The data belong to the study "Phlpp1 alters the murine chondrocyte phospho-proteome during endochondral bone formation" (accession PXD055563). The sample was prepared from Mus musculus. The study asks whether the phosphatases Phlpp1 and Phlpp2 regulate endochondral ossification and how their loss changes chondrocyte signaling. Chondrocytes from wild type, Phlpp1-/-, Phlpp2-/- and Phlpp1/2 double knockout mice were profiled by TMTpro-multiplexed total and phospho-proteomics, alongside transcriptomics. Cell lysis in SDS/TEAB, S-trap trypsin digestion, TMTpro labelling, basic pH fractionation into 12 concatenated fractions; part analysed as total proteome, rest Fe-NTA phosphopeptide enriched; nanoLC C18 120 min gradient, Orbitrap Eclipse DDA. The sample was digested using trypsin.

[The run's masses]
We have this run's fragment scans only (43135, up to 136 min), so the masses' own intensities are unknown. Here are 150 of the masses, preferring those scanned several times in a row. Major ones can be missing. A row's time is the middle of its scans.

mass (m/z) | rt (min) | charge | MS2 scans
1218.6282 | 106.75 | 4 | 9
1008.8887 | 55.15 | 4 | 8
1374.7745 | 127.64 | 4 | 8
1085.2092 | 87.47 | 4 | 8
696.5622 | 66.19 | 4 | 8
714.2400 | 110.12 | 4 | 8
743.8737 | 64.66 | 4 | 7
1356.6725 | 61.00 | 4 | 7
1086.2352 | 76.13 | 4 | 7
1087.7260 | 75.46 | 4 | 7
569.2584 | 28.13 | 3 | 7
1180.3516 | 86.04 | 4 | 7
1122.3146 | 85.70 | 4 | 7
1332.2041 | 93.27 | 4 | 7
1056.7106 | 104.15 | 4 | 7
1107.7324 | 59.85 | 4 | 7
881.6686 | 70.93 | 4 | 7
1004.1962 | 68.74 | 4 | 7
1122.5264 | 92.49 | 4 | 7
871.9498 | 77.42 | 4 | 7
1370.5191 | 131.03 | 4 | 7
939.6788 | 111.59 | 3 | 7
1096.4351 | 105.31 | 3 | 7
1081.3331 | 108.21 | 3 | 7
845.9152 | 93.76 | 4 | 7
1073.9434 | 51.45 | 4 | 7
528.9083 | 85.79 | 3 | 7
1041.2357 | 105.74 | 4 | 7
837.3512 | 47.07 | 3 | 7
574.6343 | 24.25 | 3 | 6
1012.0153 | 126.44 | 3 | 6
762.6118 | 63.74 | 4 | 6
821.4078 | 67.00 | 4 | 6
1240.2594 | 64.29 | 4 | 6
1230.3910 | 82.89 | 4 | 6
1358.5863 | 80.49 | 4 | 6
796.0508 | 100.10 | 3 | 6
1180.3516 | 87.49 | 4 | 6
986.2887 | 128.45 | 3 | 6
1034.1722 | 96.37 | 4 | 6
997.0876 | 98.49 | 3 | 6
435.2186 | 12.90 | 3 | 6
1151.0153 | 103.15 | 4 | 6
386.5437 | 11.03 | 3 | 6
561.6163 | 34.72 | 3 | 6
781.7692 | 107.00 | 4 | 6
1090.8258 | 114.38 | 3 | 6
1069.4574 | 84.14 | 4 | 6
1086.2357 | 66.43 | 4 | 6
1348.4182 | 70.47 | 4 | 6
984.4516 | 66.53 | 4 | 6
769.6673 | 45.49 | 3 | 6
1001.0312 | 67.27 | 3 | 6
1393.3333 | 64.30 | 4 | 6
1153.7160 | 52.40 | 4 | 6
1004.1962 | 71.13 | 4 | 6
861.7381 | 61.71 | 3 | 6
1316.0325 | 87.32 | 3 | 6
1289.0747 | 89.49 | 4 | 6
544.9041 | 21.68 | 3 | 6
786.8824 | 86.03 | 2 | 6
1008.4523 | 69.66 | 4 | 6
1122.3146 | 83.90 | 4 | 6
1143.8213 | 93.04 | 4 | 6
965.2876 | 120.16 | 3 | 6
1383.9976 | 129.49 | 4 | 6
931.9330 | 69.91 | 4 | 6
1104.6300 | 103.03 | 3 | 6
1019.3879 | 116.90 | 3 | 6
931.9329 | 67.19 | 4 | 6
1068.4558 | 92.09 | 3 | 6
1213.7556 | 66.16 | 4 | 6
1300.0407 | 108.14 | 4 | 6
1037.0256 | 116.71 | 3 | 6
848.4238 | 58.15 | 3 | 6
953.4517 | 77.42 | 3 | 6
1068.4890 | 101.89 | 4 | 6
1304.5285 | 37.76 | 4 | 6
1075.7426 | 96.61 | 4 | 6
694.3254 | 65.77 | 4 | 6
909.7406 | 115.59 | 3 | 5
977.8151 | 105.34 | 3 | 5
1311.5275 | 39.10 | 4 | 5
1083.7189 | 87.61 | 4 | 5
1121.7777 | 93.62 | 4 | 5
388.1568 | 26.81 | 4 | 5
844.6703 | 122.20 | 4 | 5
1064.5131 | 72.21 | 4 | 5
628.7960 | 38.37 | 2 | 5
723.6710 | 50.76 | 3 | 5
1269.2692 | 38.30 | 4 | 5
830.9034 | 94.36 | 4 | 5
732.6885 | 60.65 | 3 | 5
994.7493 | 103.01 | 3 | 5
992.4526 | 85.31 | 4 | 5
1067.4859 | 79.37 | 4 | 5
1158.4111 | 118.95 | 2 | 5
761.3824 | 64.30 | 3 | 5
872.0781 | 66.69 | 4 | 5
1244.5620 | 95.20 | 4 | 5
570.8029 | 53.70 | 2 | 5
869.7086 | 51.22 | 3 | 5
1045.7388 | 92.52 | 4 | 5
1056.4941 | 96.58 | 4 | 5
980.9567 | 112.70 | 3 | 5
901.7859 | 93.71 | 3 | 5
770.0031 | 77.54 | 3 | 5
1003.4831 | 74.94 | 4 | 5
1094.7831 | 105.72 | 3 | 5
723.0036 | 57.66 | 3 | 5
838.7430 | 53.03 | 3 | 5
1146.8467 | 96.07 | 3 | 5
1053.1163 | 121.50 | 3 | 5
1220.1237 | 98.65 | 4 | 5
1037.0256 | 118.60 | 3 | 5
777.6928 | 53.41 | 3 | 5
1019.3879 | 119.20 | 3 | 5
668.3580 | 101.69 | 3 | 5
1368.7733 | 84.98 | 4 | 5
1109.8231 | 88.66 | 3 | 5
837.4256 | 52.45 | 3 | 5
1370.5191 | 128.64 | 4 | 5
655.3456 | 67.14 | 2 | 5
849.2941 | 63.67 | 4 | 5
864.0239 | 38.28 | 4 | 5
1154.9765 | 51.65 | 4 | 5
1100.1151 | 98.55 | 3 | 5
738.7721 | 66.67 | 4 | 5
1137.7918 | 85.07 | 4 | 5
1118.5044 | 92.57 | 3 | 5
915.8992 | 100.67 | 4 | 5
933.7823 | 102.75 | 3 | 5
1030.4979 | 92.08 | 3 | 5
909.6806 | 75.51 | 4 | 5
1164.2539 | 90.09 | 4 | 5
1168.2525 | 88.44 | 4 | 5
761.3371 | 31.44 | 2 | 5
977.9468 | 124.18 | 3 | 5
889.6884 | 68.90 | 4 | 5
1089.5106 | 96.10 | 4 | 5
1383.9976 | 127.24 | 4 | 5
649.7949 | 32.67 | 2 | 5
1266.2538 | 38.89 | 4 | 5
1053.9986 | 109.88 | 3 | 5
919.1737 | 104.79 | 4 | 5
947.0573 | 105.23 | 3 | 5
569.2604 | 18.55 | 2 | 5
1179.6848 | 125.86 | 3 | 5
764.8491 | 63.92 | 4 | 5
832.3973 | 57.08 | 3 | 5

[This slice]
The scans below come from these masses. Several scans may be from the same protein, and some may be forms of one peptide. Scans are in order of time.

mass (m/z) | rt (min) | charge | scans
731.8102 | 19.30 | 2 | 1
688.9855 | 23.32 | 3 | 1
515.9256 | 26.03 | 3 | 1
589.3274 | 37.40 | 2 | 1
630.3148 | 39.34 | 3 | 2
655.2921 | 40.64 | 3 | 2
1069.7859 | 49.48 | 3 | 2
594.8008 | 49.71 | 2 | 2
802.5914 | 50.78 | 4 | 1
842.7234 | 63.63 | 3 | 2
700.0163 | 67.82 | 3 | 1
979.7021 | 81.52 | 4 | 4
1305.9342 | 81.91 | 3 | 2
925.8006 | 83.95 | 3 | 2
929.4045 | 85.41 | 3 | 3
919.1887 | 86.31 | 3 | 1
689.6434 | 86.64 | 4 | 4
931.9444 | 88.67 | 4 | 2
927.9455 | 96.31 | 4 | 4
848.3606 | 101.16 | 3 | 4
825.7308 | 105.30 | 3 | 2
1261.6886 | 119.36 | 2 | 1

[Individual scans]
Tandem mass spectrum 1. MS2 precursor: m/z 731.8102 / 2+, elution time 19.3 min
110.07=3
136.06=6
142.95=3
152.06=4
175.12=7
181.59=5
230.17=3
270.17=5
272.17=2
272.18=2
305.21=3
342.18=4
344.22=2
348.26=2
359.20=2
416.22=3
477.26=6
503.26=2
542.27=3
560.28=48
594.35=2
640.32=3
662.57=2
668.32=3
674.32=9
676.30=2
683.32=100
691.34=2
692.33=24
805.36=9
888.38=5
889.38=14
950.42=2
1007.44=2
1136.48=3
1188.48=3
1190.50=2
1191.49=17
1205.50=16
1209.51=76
Assigned peaks: y1+ 175.12; whole tag 305.21; y3-NH3+ 342.18; y3+ 359.20; y4+ 416.22; b2+ 477.26; y5+ 503.26; y6-H2O+ 542.27; y6+ 560.28; b6-H3PO4+ 805.36; y10-H3PO4+ 888.38
Candidate sequences:
* (+304.21)-GDS(+79.97)GSDGSGPSR [toss-up]
* (+304.21)-GDSGS(+79.97)DGSGPSR [long shot]
These differ only in where the modification sits.

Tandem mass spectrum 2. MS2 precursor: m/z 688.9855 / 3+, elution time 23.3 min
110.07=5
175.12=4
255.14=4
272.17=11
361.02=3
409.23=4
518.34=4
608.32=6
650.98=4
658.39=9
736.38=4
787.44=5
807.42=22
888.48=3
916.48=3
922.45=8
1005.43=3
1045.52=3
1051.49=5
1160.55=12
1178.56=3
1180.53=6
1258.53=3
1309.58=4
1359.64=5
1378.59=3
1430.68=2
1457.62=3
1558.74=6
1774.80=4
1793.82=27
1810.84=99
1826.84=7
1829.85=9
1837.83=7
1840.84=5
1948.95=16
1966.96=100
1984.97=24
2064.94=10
Assigned peaks: immonium H 110.07; y1+ 175.12; y2-NH3+ 255.14; y2+ 272.17; y3+ 409.23; b2+ 518.34; y5+ 608.32; b4-H3PO4+ 658.39; y6+ 736.38; b5-H3PO4+ 787.44; y7+ 807.42; b6-H3PO4+ 916.48; y8+ 922.45; b7-H3PO4+ 1045.52; y9+ 1051.49; b8-H3PO4+ 1160.55; y10+ 1180.53; b8+ 1258.53; y11+ 1309.58; b10-H3PO4+ 1359.64; y12-H3PO4+ 1378.59; b11-H3PO4+ 1430.68; b10+ 1457.62; b12-H3PO4+ 1558.74; p+ 2064.94
Candidate sequences:
* (+304.21)-GRAS(+79.97)EEEDAQAQHPR [near certain]

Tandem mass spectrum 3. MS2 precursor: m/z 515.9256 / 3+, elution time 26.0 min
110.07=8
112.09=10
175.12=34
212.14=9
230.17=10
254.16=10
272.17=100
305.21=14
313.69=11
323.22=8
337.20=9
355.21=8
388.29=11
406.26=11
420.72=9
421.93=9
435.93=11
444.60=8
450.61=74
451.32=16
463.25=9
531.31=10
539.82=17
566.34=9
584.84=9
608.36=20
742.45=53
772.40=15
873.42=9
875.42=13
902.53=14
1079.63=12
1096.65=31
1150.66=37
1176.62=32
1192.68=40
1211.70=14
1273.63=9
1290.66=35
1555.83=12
Assigned peaks: immonium R-NH3 112.09; y1+ 175.12; y2-H2O+ 254.16; y2+ 272.17; whole tag 305.21; y3-H3PO4+ 355.21; b1+ 406.26; b4++ 420.72; y5-H3PO4+ 608.36; b4-H3PO4+ 742.45; b7-H3PO4+ 1176.62
Candidate sequences:
* (+304.21)-TPRT(+79.97)PRT(+79.97)PR [near certain]

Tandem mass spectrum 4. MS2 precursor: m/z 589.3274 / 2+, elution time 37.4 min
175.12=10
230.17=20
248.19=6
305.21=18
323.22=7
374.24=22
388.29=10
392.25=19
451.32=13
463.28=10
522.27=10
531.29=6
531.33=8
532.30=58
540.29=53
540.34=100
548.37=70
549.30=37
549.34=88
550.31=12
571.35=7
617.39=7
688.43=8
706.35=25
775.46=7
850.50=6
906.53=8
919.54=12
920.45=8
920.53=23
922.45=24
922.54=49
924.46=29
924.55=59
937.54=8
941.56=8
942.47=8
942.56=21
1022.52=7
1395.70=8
Assigned peaks: -
Candidate sequences: no confident match

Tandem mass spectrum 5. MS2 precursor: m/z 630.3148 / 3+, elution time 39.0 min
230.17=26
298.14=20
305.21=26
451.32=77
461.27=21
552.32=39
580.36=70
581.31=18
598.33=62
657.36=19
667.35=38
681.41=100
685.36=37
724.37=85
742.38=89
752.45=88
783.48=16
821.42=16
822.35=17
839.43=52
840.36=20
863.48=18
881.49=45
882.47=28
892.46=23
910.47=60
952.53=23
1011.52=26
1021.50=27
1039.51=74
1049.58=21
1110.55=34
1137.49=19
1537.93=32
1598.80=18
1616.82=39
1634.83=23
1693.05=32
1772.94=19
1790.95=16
Assigned peaks: int(PAE) 298.14; whole tag 305.21; y1+ 451.32; b2-H3PO4+ 461.27; y2+ 580.36; b3-H3PO4+ 598.33; y3+ 681.41; b4-H3PO4+ 685.36; b5-H3PO4+ 742.38; y4+ 752.45; b5-H2O+ 822.35; b6-H3PO4+ 839.43; b5+ 840.36; y5-H2O+ 863.48; y5+ 881.49; b7-H3PO4+ 910.47; y6+ 952.53; b8-H3PO4+ 1039.51; y7+ 1049.58; b9-H3PO4+ 1110.55; b8+ 1137.49
Candidate sequences:
* (+304.21)-SS(+79.97)HSGPAEATEK(+304.21) [likely]
* (+304.21)-S(+79.97)SHSGPAEATEK(+304.21) [long shot]
These differ only in where the modification sits.

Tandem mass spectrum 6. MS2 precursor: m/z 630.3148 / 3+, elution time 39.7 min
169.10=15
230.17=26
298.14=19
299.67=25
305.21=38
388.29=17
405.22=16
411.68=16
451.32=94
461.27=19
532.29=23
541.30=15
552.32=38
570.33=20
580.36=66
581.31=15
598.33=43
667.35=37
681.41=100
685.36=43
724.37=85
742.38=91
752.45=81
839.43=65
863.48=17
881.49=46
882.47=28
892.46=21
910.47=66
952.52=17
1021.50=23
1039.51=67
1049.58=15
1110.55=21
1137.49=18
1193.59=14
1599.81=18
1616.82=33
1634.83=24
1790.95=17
Assigned peaks: int(PA) 169.10; int(PAE) 298.14; b3-H3PO4++ 299.67; whole tag 305.21; b5-H2O++ 411.68; y1+ 451.32; b2-H3PO4+ 461.27; y2+ 580.36; b3-H3PO4+ 598.33; y3+ 681.41; b4-H3PO4+ 685.36; b5-H3PO4+ 742.38; y4+ 752.45; b6-H3PO4+ 839.43; y5-H2O+ 863.48; y5+ 881.49; b7-H3PO4+ 910.47; y6+ 952.52; b8-H3PO4+ 1039.51; y7+ 1049.58; b9-H3PO4+ 1110.55; b8+ 1137.49
Candidate sequences:
* (+304.21)-SS(+79.97)HSGPAEATEK(+304.21) [toss-up]
* (+304.21)-S(+79.97)SHSGPAEATEK(+304.21) [toss-up]
These differ only in where the modification sits.

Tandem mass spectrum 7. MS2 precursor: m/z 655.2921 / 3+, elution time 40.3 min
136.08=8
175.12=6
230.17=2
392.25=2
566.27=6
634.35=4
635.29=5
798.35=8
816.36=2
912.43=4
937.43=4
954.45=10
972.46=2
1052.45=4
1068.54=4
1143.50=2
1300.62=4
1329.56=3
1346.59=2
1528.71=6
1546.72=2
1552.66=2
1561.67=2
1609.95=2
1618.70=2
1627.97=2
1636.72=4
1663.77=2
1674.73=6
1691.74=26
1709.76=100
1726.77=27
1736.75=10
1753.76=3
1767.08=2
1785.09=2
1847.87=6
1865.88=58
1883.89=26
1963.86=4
Assigned peaks: immonium Y 136.08; y1+ 175.12; b1+ 392.25; y5+ 566.27; b4+ 634.35; y6-H3PO4+ 635.29; y7-H3PO4+ 798.35; b6+ 912.43; y8-H3PO4+ 954.45; b7+ 1068.54; b9-H3PO4+ 1300.62; y12-H3PO4+ 1346.59; b12-H3PO4+ 1528.71; p+ 1963.86
Candidate sequences:
* (+304.21)-SQGGYDRYS(+79.97)GGNYR [near certain]

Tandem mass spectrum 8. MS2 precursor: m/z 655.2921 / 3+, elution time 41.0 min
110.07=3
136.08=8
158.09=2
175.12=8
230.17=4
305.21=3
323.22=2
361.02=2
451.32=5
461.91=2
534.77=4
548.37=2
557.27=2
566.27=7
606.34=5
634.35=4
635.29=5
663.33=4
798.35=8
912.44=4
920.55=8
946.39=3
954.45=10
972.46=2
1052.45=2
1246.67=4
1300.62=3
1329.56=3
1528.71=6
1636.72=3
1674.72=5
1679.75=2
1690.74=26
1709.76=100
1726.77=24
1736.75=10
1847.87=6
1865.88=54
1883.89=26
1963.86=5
The same precursor as scan 7. Shared peaks include that scan's b4+, b6+, y1+ and y5+.
Assigned peaks: immonium Y 136.08; y1-NH3+ 158.09; y1+ 175.12; whole tag 305.21; b7++ 534.77; y5+ 566.27; b4+ 634.35; y6-H3PO4+ 635.29; y7-H3PO4+ 798.35; b6+ 912.44; y8-H3PO4+ 954.45; b9-H3PO4+ 1300.62; b12-H3PO4+ 1528.71; p+ 1963.86
Candidate sequences:
* (+304.21)-SQGGYDRYS(+79.97)GGNYR [near certain]

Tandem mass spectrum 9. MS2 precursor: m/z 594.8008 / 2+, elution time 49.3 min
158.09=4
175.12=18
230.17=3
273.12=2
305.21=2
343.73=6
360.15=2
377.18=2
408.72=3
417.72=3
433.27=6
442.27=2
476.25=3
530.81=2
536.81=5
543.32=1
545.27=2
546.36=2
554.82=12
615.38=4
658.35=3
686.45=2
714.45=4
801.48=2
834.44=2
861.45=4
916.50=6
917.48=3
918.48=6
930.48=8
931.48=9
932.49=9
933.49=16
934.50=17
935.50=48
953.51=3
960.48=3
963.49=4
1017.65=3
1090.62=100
Assigned peaks: y1-NH3+ 158.09; y1+ 175.12; y2-NH3+ 273.12; whole tag 305.21; y3-NH3+ 360.15; y3+ 377.18; b1+ 433.27; y4+ 476.25; y5-H3PO4+ 545.27; b2+ 546.36; b3-H3PO4+ 615.38; y6-H3PO4+ 658.35; b4-H3PO4+ 714.45; b5-H3PO4+ 801.48; b6-H3PO4+ 916.50
Candidate sequences:
* (+304.21)-QLS(+79.97)VSDR [near certain]

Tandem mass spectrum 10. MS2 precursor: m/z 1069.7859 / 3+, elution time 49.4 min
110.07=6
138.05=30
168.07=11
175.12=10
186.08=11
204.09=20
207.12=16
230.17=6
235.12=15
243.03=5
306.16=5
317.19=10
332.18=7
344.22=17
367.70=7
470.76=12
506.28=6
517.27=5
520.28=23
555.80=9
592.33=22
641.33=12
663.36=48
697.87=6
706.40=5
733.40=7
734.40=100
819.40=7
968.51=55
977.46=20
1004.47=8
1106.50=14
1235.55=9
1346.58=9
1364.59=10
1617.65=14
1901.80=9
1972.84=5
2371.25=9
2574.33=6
Assigned peaks: immonium H 110.07; y1+ 175.12; int(PH-CO) 207.12; int(PH) 235.12; int(APH) 306.16; y3+ 317.19; y5+ 517.27; b8++ 520.28; b9++ 555.80; b3+ 592.33; b12++ 641.33; b4+ 663.36; b13++ 697.87; a5+ 706.40; b5+ 734.40; y8+ 819.40; b7+ 968.51; y10+ 977.46; y11+ 1106.50; y12+ 1235.55; y13-H2O+ 1346.58; y13+ 1364.59
Candidate sequences:
* (+304.21)-SEAAAPHAAGGGLS(+79.97)S(+79.97)DEEEGTSSQAEAAR [near certain]

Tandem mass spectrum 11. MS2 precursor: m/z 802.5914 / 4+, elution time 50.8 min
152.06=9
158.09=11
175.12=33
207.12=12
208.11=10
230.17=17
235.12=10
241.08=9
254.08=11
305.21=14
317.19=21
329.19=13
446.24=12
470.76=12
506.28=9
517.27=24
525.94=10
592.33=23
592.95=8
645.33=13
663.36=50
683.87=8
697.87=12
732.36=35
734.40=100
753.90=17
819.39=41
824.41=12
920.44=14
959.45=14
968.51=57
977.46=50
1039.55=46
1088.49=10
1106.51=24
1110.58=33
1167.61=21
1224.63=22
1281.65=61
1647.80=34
The same neutral mass as scan 10, in a different charge state. Shared peaks include that scan's b7+, b13++, y1+, y3+, y5+, y8+, y10+ and y11+.
Assigned peaks: y1-NH3+ 158.09; y1+ 175.12; int(PH-CO) 207.12; int(PH) 235.12; whole tag 305.21; y3+ 317.19; y4+ 446.24; y5+ 517.27; b3+ 592.33; y6+ 645.33; b4+ 663.36; b13++ 697.87; y7+ 732.36; b5+ 734.40; y8+ 819.39; y9+ 920.44; y10-H2O+ 959.45; b7+ 968.51; y10+ 977.46; b8+ 1039.55; y11-H2O+ 1088.49; y11+ 1106.51; b9+ 1110.58; b10+ 1167.61; b11+ 1224.63; b12+ 1281.65
Candidate sequences:
* (+304.21)-SEAAAPHAAGGGLS(+79.97)S(+79.97)DEEEGTSSQAEAAR [near certain]

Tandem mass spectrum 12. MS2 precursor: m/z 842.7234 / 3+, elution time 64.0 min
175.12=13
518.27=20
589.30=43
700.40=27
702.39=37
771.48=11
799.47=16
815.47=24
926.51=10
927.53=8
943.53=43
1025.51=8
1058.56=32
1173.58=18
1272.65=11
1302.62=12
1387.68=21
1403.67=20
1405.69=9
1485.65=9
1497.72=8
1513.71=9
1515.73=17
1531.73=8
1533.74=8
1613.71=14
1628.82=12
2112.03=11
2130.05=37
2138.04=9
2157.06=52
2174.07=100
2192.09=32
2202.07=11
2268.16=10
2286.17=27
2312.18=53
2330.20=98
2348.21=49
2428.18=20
Assigned peaks: y1+ 175.12; y5+ 518.27; y6+ 589.30; y7+ 702.39; y8+ 815.47; y9-NH3+ 926.51; y9+ 943.53; b6-H3PO4+ 1025.51; y10+ 1058.56; y11+ 1173.58; y12+ 1302.62; y13+ 1403.67; b10-H3PO4+ 1485.65; y14-H2O+ 1513.71; y14+ 1531.73; b11-H3PO4+ 1613.71
Candidate sequences:
* (+304.21)-S(+79.97)RTS(+79.97)VQTEDDQLIAGQSAR [toss-up]
* (+304.21)-S(+79.97)RT(+79.97)SVQTEDDQLIAGQSAR [long shot]
* (+304.21)-SRT(+79.97)S(+79.97)VQTEDDQLIAGQSAR [long shot]
These differ only in where the modification sits.

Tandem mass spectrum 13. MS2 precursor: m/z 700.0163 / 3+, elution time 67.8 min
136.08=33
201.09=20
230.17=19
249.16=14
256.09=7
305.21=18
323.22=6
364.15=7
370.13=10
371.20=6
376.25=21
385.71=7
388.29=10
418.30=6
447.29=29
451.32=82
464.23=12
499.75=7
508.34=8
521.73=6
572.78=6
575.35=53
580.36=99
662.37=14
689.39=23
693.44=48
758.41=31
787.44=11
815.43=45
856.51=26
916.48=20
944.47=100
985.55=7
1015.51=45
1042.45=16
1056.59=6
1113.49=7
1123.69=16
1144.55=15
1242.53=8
Assigned peaks: immonium Y 136.08; int(EA) 201.09; whole tag 305.21; int(AEY) 364.15; b1+ 376.25; b2+ 447.29; y1+ 451.32; b3+ 575.35; y2+ 580.36; b4+ 689.39; y3+ 693.44; b5-H3PO4+ 758.41; b6-H3PO4+ 815.43; y4+ 856.51; b7-H3PO4+ 944.47; y5+ 985.55; b8-H3PO4+ 1015.51; b7+ 1042.45; y6+ 1056.59; b8+ 1113.49; b9-H3PO4+ 1144.55; b9+ 1242.53
Candidate sequences:
* (+304.21)-AAQNS(+79.97)GEAEYIEK(+304.21) [near certain]

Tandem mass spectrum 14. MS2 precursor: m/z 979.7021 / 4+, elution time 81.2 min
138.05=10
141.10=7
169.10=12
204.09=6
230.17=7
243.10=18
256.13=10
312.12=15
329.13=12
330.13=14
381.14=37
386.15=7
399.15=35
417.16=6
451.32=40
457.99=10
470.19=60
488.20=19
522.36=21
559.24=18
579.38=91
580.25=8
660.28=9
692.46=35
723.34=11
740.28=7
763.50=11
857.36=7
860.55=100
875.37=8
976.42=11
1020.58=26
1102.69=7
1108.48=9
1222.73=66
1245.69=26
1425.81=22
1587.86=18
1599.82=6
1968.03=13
Assigned peaks: int(PA-CO) 141.10; int(PA) 169.10; b2+ 243.10; int(PSA) 256.13; b3-H2O+ 312.12; int(AC(+57.02)P) 329.13; b3+ 330.13; int(PGAC(+57.02)) 386.15; b4-H2O+ 399.15; b4+ 417.16; y1+ 451.32; b5-H2O+ 470.19; b5+ 488.20; y2+ 522.36; b6+ 559.24; y3+ 579.38; b7+ 660.28; y4+ 692.46; y5+ 763.50; b9-H2O+ 857.36; y6+ 860.55; b9+ 875.37; y7+ 1020.58; y10+ 1245.69; y16-H3PO4+ 1599.82; y20-H3PO4+ 1968.03
Candidate sequences:
* (+42.01)-AESSAATQSPSVSSSSSGAEPSALGGGGGS(+79.97)PGAC(+57.02)PALGAK(+304.21) [toss-up]
* (+42.01)-AESSAATQSPS(+79.97)VSSSSSGAEPSALGGGGGSPGAC(+57.02)PALGAK(+304.21) [long shot]
* (+42.01)-AESSAATQSPSVSSSSSGAEPS(+79.97)ALGGGGGSPGAC(+57.02)PALGAK(+304.21) [long shot]
* (+42.01)-AESSAATQS(+79.97)PSVSSSSSGAEPSALGGGGGSPGAC(+57.02)PALGAK(+304.21) [long shot]
These differ only in where the modification sits.

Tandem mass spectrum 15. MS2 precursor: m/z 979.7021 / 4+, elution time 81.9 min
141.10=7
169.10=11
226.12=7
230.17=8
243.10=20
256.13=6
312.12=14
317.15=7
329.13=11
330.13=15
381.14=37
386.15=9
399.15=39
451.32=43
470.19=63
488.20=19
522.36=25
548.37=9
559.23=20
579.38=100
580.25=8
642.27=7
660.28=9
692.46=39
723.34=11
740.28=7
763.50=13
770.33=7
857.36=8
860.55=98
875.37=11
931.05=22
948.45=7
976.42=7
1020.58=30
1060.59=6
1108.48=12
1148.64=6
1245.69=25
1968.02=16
Assigned peaks: int(PA-CO) 141.10; int(PA) 169.10; int(PGA) 226.12; b2+ 243.10; int(PSA) 256.13; b3-H2O+ 312.12; int(TQS) 317.15; int(AC(+57.02)P) 329.13; b3+ 330.13; int(PGAC(+57.02)) 386.15; b4-H2O+ 399.15; y1+ 451.32; b5-H2O+ 470.19; b5+ 488.20; y2+ 522.36; b6+ 559.23; y3+ 579.38; b7-H2O+ 642.27; b7+ 660.28; y4+ 692.46; y5+ 763.50; b8-H2O+ 770.33; b9-H2O+ 857.36; y6+ 860.55; b9+ 875.37; y7+ 1020.58; y9+ 1148.64; y10+ 1245.69; y20-H3PO4+ 1968.02
Candidate sequences:
* (+42.01)-AESSAATQSPSVSSSSSGAEPSALGGGGGS(+79.97)PGAC(+57.02)PALGAK(+304.21) [long shot]
* (+42.01)-AESSAATQSPS(+79.97)VSSSSSGAEPSALGGGGGSPGAC(+57.02)PALGAK(+304.21) [long shot]
* (+42.01)-AESSAATQSPSVSSSSSGAEPS(+79.97)ALGGGGGSPGAC(+57.02)PALGAK(+304.21) [long shot]
* (+42.01)-AESSAATQSPSVS(+79.97)SSSSGAEPSALGGGGGSPGAC(+57.02)PALGAK(+304.21) [long shot]
These differ only in where the modification sits.

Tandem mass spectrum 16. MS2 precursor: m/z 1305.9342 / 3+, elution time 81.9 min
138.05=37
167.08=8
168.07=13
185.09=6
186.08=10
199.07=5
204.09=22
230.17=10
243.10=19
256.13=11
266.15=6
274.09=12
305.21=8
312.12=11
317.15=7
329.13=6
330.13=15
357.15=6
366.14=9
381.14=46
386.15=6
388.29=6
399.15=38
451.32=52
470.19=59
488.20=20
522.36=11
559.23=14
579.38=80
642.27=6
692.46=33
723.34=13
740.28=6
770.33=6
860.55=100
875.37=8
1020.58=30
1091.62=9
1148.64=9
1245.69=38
Assigned peaks: int(SP-H2O) 167.08; int(SP) 185.09; b2+ 243.10; int(PSA) 256.13; whole tag 305.21; b3-H2O+ 312.12; int(TQS) 317.15; int(AC(+57.02)P) 329.13; b3+ 330.13; int(PGAC(+57.02)) 386.15; b4-H2O+ 399.15; y1+ 451.32; b5-H2O+ 470.19; b5+ 488.20; y2+ 522.36; b6+ 559.23; y3+ 579.38; b7-H2O+ 642.27; y4+ 692.46; b8-H2O+ 770.33; y6+ 860.55; b9+ 875.37; y7+ 1020.58; y8+ 1091.62; y9+ 1148.64; y10+ 1245.69
Candidate sequences:
* (+42.01)-AESSAATQSPSVSSSSSGAEPSALGGGGGS(+79.97)PGAC(+57.02)PALGAK(+304.21) [long shot]
* (+42.01)-AESSAATQSPS(+79.97)VSSSSSGAEPSALGGGGGSPGAC(+57.02)PALGAK(+304.21) [long shot]
* (+42.01)-AESSAATQSPSVS(+79.97)SSSSGAEPSALGGGGGSPGAC(+57.02)PALGAK(+304.21) [long shot]
* (+42.01)-AESSAATQS(+79.97)PSVSSSSSGAEPSALGGGGGSPGAC(+57.02)PALGAK(+304.21) [long shot]
These differ only in where the modification sits.

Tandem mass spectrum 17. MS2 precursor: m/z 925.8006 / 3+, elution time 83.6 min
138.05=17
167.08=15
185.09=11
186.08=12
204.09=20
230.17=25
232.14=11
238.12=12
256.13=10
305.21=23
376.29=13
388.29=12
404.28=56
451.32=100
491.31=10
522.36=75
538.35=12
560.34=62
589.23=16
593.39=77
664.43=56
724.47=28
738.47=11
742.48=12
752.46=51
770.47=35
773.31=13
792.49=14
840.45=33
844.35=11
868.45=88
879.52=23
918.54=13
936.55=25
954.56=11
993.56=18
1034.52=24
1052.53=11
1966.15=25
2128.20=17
Assigned peaks: int(PS-H2O) 167.08; int(PS) 185.09; int(PSA-H2O) 238.12; int(PSA) 256.13; whole tag 305.21; a1+ 376.29; b1+ 404.28; y1+ 451.32; b2+ 491.31; y2+ 522.36; b3-H3PO4+ 560.34; int(PSAMSD) 589.23; y3+ 593.39; y4+ 664.43; b5-H3PO4+ 770.47; y5+ 792.49; a5+ 840.45; b5+ 868.45; y6+ 879.52; b7-H3PO4+ 954.56; y7+ 993.56; b7-H2O+ 1034.52; b7+ 1052.53
Candidate sequences:
* (+304.21)-VSS(+79.97)PLPSPSAMSDAANSQAAAK(+304.21) [near certain]

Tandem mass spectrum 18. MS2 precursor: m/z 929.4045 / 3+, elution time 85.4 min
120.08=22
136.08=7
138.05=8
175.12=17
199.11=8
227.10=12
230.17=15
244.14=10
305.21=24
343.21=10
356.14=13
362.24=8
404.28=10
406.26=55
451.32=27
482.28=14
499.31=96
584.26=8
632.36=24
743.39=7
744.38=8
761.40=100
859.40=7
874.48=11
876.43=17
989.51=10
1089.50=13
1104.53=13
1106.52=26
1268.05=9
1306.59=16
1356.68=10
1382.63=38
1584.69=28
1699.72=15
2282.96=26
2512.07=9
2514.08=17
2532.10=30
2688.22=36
Assigned peaks: immonium F 120.08; y1+ 175.12; int(PE-CO) 199.11; int(PE) 227.10; y2-H3PO4+ 244.14; whole tag 305.21; int(PEE) 356.14; b1+ 406.26; y4-H3PO4+ 499.31; int(PEELD) 584.26; b3+ 632.36; b4-H2O+ 743.39; b4+ 761.40; b5+ 874.48; y7-H3PO4+ 876.43; b6+ 989.51; b7+ 1104.53; y9-H3PO4+ 1106.52; b9+ 1306.59; y11-H3PO4+ 1382.63; y13-H3PO4+ 1584.69; y14-H3PO4+ 1699.72; y19-H3PO4+ 2282.96
Candidate sequences:
* (+304.21)-TPEELDDSDFETEDFDVRS(+79.97)R [near certain]

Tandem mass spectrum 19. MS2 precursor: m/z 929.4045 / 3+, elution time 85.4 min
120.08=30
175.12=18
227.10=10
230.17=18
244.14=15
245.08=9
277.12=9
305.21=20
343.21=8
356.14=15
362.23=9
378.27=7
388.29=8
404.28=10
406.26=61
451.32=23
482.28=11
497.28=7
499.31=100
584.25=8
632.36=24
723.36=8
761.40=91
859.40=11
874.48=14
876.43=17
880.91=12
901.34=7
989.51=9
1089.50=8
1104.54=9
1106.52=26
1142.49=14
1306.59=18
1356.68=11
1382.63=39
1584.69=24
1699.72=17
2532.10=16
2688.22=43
Same precursor as scan 18 and at about the same time. Shared peaks include that scan's b1+, b3+, b4+, b5+, b6+, b7+, b9+ and y1+.
Assigned peaks: immonium F 120.08; y1+ 175.12; int(PE) 227.10; y2-H3PO4+ 244.14; int(ED) 245.08; int(FE) 277.12; whole tag 305.21; int(PEE) 356.14; a1+ 378.27; b1+ 406.26; y4-H3PO4+ 499.31; int(PEELD) 584.25; b3+ 632.36; b4+ 761.40; b5+ 874.48; y7-H3PO4+ 876.43; b6+ 989.51; b7+ 1104.54; y9-H3PO4+ 1106.52; b9+ 1306.59; y11-H3PO4+ 1382.63; y13-H3PO4+ 1584.69; y14-H3PO4+ 1699.72
Candidate sequences:
* (+304.21)-TPEELDDSDFETEDFDVRS(+79.97)R [near certain]

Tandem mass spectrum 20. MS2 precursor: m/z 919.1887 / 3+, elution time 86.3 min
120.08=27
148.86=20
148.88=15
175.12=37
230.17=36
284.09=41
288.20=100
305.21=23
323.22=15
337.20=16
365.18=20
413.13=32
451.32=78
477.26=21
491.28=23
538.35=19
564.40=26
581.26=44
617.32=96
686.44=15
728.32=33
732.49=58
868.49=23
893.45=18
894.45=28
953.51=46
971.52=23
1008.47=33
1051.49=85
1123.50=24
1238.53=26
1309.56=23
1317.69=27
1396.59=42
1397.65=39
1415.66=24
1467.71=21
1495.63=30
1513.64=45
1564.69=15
Assigned peaks: immonium F 120.08; whole tag 305.21; y1+ 451.32; y2+ 564.40; b3-H2O+ 686.44; y4+ 732.49
Candidate sequences:
* (+304.21)-RRSPAAFTSPPIGTVT(+79.97)PALK(+304.21) [long shot]
* (+304.21)-RRSPAAFTS(+79.97)PPIGTVTPALK(+304.21) [long shot]
These differ only in where the modification sits.

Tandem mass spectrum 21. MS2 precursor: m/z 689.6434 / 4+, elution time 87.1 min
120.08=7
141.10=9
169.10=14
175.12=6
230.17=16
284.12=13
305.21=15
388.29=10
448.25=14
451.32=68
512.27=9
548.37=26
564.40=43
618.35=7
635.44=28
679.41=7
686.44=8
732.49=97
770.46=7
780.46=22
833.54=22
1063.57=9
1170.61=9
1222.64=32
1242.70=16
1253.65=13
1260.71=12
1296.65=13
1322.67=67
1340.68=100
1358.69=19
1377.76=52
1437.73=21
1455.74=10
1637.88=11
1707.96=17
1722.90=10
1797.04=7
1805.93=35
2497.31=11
Assigned peaks: immonium F 120.08; int(PA-CO) 141.10; int(PA) 169.10; whole tag 305.21; y1+ 451.32; b6++ 512.27; y2+ 564.40; y3+ 635.44; b3-H3PO4+ 686.44; y4+ 732.49; y5+ 833.54; b7+ 1170.61; b8-H2O+ 1253.65; b9-H3PO4+ 1260.71; b9-H2O+ 1340.68; b9+ 1358.69; b10-H2O+ 1437.73; b10+ 1455.74; b13+ 1722.90; b14-H2O+ 1805.93
Candidate sequences:
* (+304.21)-RRS(+79.97)PAAFTSPPIGTVTPALK(+304.21) [near certain]

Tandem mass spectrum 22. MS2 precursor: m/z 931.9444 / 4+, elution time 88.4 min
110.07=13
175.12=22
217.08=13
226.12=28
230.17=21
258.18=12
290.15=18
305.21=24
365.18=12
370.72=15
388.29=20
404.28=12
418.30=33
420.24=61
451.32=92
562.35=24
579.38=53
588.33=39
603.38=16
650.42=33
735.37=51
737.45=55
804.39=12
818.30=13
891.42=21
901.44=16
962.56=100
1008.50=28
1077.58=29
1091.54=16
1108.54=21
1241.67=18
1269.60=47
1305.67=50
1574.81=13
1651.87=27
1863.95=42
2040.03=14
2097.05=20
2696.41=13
Assigned peaks: int(PQ) 226.12; whole tag 305.21; b1+ 420.24; y1+ 451.32; y2-NH3+ 562.35; y2+ 579.38; b3+ 588.33; y3+ 650.42; b4+ 735.37; y4+ 737.45; b5-H2O+ 804.39; b6-H2O+ 891.42; y6+ 962.56; b7+ 1008.50; y7+ 1077.58; b8-H2O+ 1091.54; b10-H3PO4+ 1305.67
Candidate sequences:
* (+304.21)-DPAM(+15.99)SSVTLT(+79.97)PPTS(+79.97)PEEVQTVDPQSAQK(+304.21) [long shot]
* (+304.21)-DPAM(+15.99)SSVT(+79.97)LTPPTS(+79.97)PEEVQTVDPQSAQK(+304.21) [long shot]
These differ only in where the modification sits.

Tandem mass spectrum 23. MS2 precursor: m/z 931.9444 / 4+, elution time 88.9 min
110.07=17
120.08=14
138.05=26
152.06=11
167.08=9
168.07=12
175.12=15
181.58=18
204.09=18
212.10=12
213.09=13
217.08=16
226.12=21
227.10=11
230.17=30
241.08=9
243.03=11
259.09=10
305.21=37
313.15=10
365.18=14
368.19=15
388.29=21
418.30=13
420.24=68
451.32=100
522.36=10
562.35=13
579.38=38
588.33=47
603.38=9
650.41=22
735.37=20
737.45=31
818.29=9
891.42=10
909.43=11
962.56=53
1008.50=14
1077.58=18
Assigned peaks: int(DP) 213.09; int(PQ) 226.12; int(PE) 227.10; int(EE-H2O) 241.08; int(EE) 259.09; whole tag 305.21; int(PQS) 313.15; b1+ 420.24; y1+ 451.32; y2-NH3+ 562.35; y2+ 579.38; b3+ 588.33; y3+ 650.41; b4+ 735.37; y4+ 737.45; b6-H2O+ 891.42; b6+ 909.43; y6+ 962.56; b7+ 1008.50; y7+ 1077.58
Candidate sequences:
* (+304.21)-DPAM(+15.99)SSVTLT(+79.97)PPTS(+79.97)PEEVQTVDPQSAQK(+304.21) [long shot]
* (+304.21)-DPAM(+15.99)SSVT(+79.97)LTPPTS(+79.97)PEEVQTVDPQSAQK(+304.21) [long shot]
* (+304.21)-DPAM(+15.99)SSVT(+79.97)LT(+79.97)PPTSPEEVQTVDPQSAQK(+304.21) [long shot]
These differ only in where the modification sits.

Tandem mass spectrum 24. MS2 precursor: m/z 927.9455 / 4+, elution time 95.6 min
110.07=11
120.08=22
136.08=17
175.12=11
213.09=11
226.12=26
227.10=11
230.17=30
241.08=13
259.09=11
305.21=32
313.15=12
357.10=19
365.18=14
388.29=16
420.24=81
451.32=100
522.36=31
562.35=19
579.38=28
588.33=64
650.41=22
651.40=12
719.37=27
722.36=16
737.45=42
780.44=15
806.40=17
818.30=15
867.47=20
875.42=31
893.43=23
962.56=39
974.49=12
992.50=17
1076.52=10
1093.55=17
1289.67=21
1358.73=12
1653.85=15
Assigned peaks: int(DP) 213.09; int(PQ) 226.12; int(PE) 227.10; int(EE-H2O) 241.08; int(EE) 259.09; whole tag 305.21; int(PQS) 313.15; b1+ 420.24; y1+ 451.32; y2-NH3+ 562.35; y2+ 579.38; b3+ 588.33; y3+ 650.41; b4+ 719.37; y4+ 737.45; b5+ 806.40; b6-H2O+ 875.42; b6+ 893.43; y6+ 962.56; b7-H2O+ 974.49; b7+ 992.50; b8+ 1093.55; b10-H3PO4+ 1289.67
Candidate sequences:
* (+304.21)-DPAMSSVTLT(+79.97)PPTS(+79.97)PEEVQTVDPQSAQK(+304.21) [toss-up]
* (+304.21)-DPAMSSVTLT(+79.97)PPTSPEEVQT(+79.97)VDPQSAQK(+304.21) [long shot]
* (+304.21)-DPAMSSVTLT(+79.97)PPT(+79.97)SPEEVQTVDPQSAQK(+304.21) [long shot]
* (+304.21)-DPAMSSVTLTPPTS(+79.97)PEEVQT(+79.97)VDPQSAQK(+304.21) [long shot]
These differ only in where the modification sits.

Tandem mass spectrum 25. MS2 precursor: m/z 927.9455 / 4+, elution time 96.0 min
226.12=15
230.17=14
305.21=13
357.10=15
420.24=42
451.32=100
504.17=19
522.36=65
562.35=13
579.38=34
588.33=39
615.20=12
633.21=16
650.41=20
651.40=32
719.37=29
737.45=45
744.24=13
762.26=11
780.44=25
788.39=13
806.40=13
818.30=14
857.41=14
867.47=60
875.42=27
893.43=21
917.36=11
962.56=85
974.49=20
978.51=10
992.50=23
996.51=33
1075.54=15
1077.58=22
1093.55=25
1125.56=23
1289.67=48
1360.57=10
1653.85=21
Assigned peaks: int(PQ) 226.12; whole tag 305.21; b1+ 420.24; y1+ 451.32; y2-NH3+ 562.35; y2+ 579.38; b3+ 588.33; y3+ 650.41; b4+ 719.37; y4+ 737.45; b5-H2O+ 788.39; b5+ 806.40; b6-H2O+ 875.42; b6+ 893.43; y6+ 962.56; b7-H2O+ 974.49; b7+ 992.50; b8-H2O+ 1075.54; y7+ 1077.58; b8+ 1093.55; b10-H3PO4+ 1289.67
Candidate sequences:
* (+304.21)-DPAMSSVTLT(+79.97)PPTS(+79.97)PEEVQTVDPQSAQK(+304.21) [likely]
* (+304.21)-DPAMSSVTLT(+79.97)PPT(+79.97)SPEEVQTVDPQSAQK(+304.21) [long shot]
* (+304.21)-DPAMSSVTLT(+79.97)PPTSPEEVQT(+79.97)VDPQSAQK(+304.21) [long shot]
* (+304.21)-DPAMSSVTLTPPT(+79.97)S(+79.97)PEEVQTVDPQSAQK(+304.21) [long shot]
These differ only in where the modification sits.

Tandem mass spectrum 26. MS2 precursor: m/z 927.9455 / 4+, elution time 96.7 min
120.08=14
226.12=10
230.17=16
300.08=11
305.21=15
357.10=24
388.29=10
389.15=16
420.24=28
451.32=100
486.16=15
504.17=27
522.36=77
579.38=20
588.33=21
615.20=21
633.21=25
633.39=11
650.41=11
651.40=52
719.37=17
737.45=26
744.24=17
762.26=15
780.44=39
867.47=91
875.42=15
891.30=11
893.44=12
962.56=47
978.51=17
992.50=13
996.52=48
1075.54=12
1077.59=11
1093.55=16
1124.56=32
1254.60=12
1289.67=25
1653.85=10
Assigned peaks: whole tag 305.21; b1+ 420.24; y1+ 451.32; y2+ 579.38; b3+ 588.33; y3-NH3+ 633.39; y3+ 650.41; b4+ 719.37; y4+ 737.45; b6-H2O+ 875.42; b6+ 893.44; y6+ 962.56; b7+ 992.50; b8-H2O+ 1075.54; y7+ 1077.59; b8+ 1093.55; b10-H3PO4+ 1289.67
Candidate sequences:
* (+304.21)-DPAMSSVTLT(+79.97)PPTS(+79.97)PEEVQTVDPQSAQK(+304.21) [toss-up]
* (+304.21)-DPAMSSVTLT(+79.97)PPT(+79.97)SPEEVQTVDPQSAQK(+304.21) [long shot]
* (+304.21)-DPAMSSVTLT(+79.97)PPTSPEEVQT(+79.97)VDPQSAQK(+304.21) [long shot]
* (+304.21)-DPAMSSVTLTPPT(+79.97)S(+79.97)PEEVQTVDPQSAQK(+304.21) [long shot]
These differ only in where the modification sits.

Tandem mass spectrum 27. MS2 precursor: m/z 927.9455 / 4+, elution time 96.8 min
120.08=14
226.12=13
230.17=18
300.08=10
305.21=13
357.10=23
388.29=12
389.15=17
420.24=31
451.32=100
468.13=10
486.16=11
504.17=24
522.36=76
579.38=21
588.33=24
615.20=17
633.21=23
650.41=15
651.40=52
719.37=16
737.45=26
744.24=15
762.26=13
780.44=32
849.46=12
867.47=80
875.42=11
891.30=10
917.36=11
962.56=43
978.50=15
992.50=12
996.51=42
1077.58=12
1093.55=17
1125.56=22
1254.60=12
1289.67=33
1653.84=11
Assigned peaks: whole tag 305.21; b1+ 420.24; y1+ 451.32; y2+ 579.38; b3+ 588.33; y3+ 650.41; b4+ 719.37; y4+ 737.45; b6-H2O+ 875.42; y6+ 962.56; b7+ 992.50; y7+ 1077.58; b8+ 1093.55; b10-H3PO4+ 1289.67
Candidate sequences:
* (+304.21)-DPAMSSVTLT(+79.97)PPTS(+79.97)PEEVQTVDPQSAQK(+304.21) [toss-up]
* (+304.21)-DPAMSSVTLT(+79.97)PPT(+79.97)SPEEVQTVDPQSAQK(+304.21) [long shot]
* (+304.21)-DPAMSSVTLT(+79.97)PPTSPEEVQT(+79.97)VDPQSAQK(+304.21) [long shot]
* (+304.21)-DPAMSSVTLTPPT(+79.97)S(+79.97)PEEVQTVDPQSAQK(+304.21) [long shot]
These differ only in where the modification sits.

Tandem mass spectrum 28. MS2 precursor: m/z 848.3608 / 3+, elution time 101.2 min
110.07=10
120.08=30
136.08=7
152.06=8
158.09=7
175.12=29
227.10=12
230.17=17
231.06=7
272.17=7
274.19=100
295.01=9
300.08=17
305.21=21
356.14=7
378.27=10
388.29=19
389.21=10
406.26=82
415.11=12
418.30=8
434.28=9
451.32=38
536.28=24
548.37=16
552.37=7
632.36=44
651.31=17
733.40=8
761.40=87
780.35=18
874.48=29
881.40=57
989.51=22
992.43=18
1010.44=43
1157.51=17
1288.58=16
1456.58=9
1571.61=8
Against scan 18, the neutral mass is about 243.13 Da lighter. The peaks in common include scan 18's b1+, b3+, b4+, b5+, b6+ and y1+.
Assigned peaks: immonium F 120.08; y1-NH3+ 158.09; y1+ 175.12; int(PE) 227.10; int(DD) 231.06; y2+ 274.19; whole tag 305.21; int(PEE) 356.14; a1+ 378.27; y3+ 389.21; b1+ 406.26; y4+ 536.28; b3+ 632.36; y5+ 651.31; a4+ 733.40; b4+ 761.40; y6+ 780.35; b5+ 874.48; y7+ 881.40; b6+ 989.51; y8-H2O+ 992.43; y8+ 1010.44; y9+ 1157.51; b9-H3PO4+ 1288.58; y12-H3PO4+ 1456.58; y13-H3PO4+ 1571.61
Candidate sequences:
* (+304.21)-TPEELDDS(+79.97)DFETEDFDVR [near certain]

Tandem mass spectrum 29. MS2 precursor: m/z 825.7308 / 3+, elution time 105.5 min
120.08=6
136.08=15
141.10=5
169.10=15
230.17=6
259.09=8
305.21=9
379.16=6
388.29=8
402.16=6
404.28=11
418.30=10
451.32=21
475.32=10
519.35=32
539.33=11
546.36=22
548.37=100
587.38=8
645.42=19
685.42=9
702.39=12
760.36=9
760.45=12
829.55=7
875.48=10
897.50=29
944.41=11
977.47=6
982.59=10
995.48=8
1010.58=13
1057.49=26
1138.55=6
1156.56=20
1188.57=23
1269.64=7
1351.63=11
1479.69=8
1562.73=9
Assigned peaks: whole tag 305.21; int(NEAS) 402.16; b1+ 418.30; b2+ 519.35; b4-H3PO4+ 685.42; y7+ 760.36; b6-H3PO4+ 897.50; y9-H3PO4+ 944.41; b6-H2O+ 977.47; b6+ 995.48; b7-H3PO4+ 1010.58; y10-H3PO4+ 1057.49; y11-H3PO4+ 1156.56; y12-H3PO4+ 1269.64
Candidate sequences:
* (+304.21)-LTPS(+79.97)PDIIVLS(+79.97)DNEASSPR [very likely]

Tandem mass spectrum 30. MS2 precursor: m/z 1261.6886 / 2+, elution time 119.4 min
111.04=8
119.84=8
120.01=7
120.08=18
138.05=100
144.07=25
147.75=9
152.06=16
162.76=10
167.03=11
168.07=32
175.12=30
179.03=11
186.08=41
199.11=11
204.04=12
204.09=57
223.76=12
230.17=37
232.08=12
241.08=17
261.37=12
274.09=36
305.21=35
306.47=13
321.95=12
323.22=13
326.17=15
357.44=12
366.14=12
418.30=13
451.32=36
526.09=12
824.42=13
Assigned peaks: -
Candidate sequences: no confident match

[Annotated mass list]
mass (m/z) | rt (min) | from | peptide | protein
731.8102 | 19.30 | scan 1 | (+304.21)-GDS(+79.97)GSDGSGPSR (site uncertain) | Usp24
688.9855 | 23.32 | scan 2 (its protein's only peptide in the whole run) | (+304.21)-GRAS(+79.97)EEEDAQAQHPR | Ankrd11 (rests on one peptide)
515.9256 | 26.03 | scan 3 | (+304.21)-TPRT(+79.97)PRT(+79.97)PR | Med13 (or a close relative)
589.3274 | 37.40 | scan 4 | not assigned | -
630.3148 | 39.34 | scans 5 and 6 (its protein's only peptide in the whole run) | (+304.21)-SS(+79.97)HSGPAEATEK(+304.21) (site uncertain) | Mrc2 (rests on one peptide)
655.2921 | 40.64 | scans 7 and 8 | (+304.21)-SQGGYDRYS(+79.97)GGNYR | Rbm3
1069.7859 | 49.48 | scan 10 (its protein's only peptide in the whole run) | (+304.21)-SEAAAPHAAGGGLS(+79.97)S(+79.97)DEEEGTSSQAEAAR | Xpc (rests on one peptide)
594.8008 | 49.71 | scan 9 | (+304.21)-QLS(+79.97)VSDR | Usp24
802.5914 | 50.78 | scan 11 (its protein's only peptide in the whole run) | (+304.21)-SEAAAPHAAGGGLS(+79.97)S(+79.97)DEEEGTSSQAEAAR | Xpc (rests on one peptide)
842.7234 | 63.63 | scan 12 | (+304.21)-S(+79.97)RTS(+79.97)VQTEDDQLIAGQSAR (site uncertain) | Ctnna1 (or a close relative)
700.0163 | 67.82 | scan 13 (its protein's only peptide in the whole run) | (+304.21)-AAQNS(+79.97)GEAEYIEK(+304.21) | Lamb1 (rests on one peptide)
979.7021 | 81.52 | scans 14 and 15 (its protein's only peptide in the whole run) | (+42.01)-AESSAATQSPSVSSSSSGAEPSALGGGGGS(+79.97)PGAC(+57.02)PALGAK(+304.21) (only a guess) | Rtn3, if the peptide is right (rests on one peptide)
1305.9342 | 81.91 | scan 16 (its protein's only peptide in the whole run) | (+42.01)-AESSAATQSPSVSSSSSGAEPSALGGGGGS(+79.97)PGAC(+57.02)PALGAK(+304.21) (only a guess) | Rtn3, if the peptide is right (rests on one peptide)
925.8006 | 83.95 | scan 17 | (+304.21)-VSS(+79.97)PLPSPSAMSDAANSQAAAK(+304.21) | Gatad2b
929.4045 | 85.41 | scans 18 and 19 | (+304.21)-TPEELDDSDFETEDFDVRS(+79.97)R | Ctnna1
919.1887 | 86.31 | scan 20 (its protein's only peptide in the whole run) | (+304.21)-RRSPAAFTSPPIGTVT(+79.97)PALK(+304.21) (only a guess) | Poldip3, if the peptide is right (rests on one peptide)
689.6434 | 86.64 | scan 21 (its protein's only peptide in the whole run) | (+304.21)-RRS(+79.97)PAAFTSPPIGTVTPALK(+304.21) | Poldip3 (rests on one peptide)
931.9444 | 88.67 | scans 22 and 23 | (+304.21)-DPAM(+15.99)SSVTLT(+79.97)PPTS(+79.97)PEEVQTVDPQSAQK(+304.21) (only a guess) | Med13, if the peptide is right
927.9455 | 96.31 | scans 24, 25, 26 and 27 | (+304.21)-DPAMSSVTLT(+79.97)PPTS(+79.97)PEEVQTVDPQSAQK(+304.21) (site uncertain) | Med13
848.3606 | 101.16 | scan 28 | (+304.21)-TPEELDDS(+79.97)DFETEDFDVR | Ctnna1
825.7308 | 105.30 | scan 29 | (+304.21)-LTPS(+79.97)PDIIVLS(+79.97)DNEASSPR | Gatad2b
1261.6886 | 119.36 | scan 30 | not assigned | -

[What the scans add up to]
- Scans 1 and 9: 2 peptides of Ubiquitin carboxyl-terminal hydrolase 24 (Usp24, B1AY13). These scans cover residues 71-82 and 1294-1300 of its 2617 residues.
- Scans 3, 24, 25, 26 and 27: 2 peptides of Mediator of RNA polymerase II transcription subunit 13 (Med13, Q5SWW4). These scans cover residues 317-344 and 1010-1018 of its 2171 residues. 1 of the peptides could also come from a close relative. Scans 22 and 23 may belong here too.
- Scans 12, 18, 19 and 28: 3 peptides of Catenin alpha-1 (Ctnna1, P26231). These scans cover residues 634-670 of its 906 residues. 1 of the peptides could also come from a close relative.
- Scans 17 and 29: 2 peptides of Transcriptional repressor p66-beta (Gatad2b, Q8VHR5). These scans cover residues 120-138 and 333-354 of its 594 residues.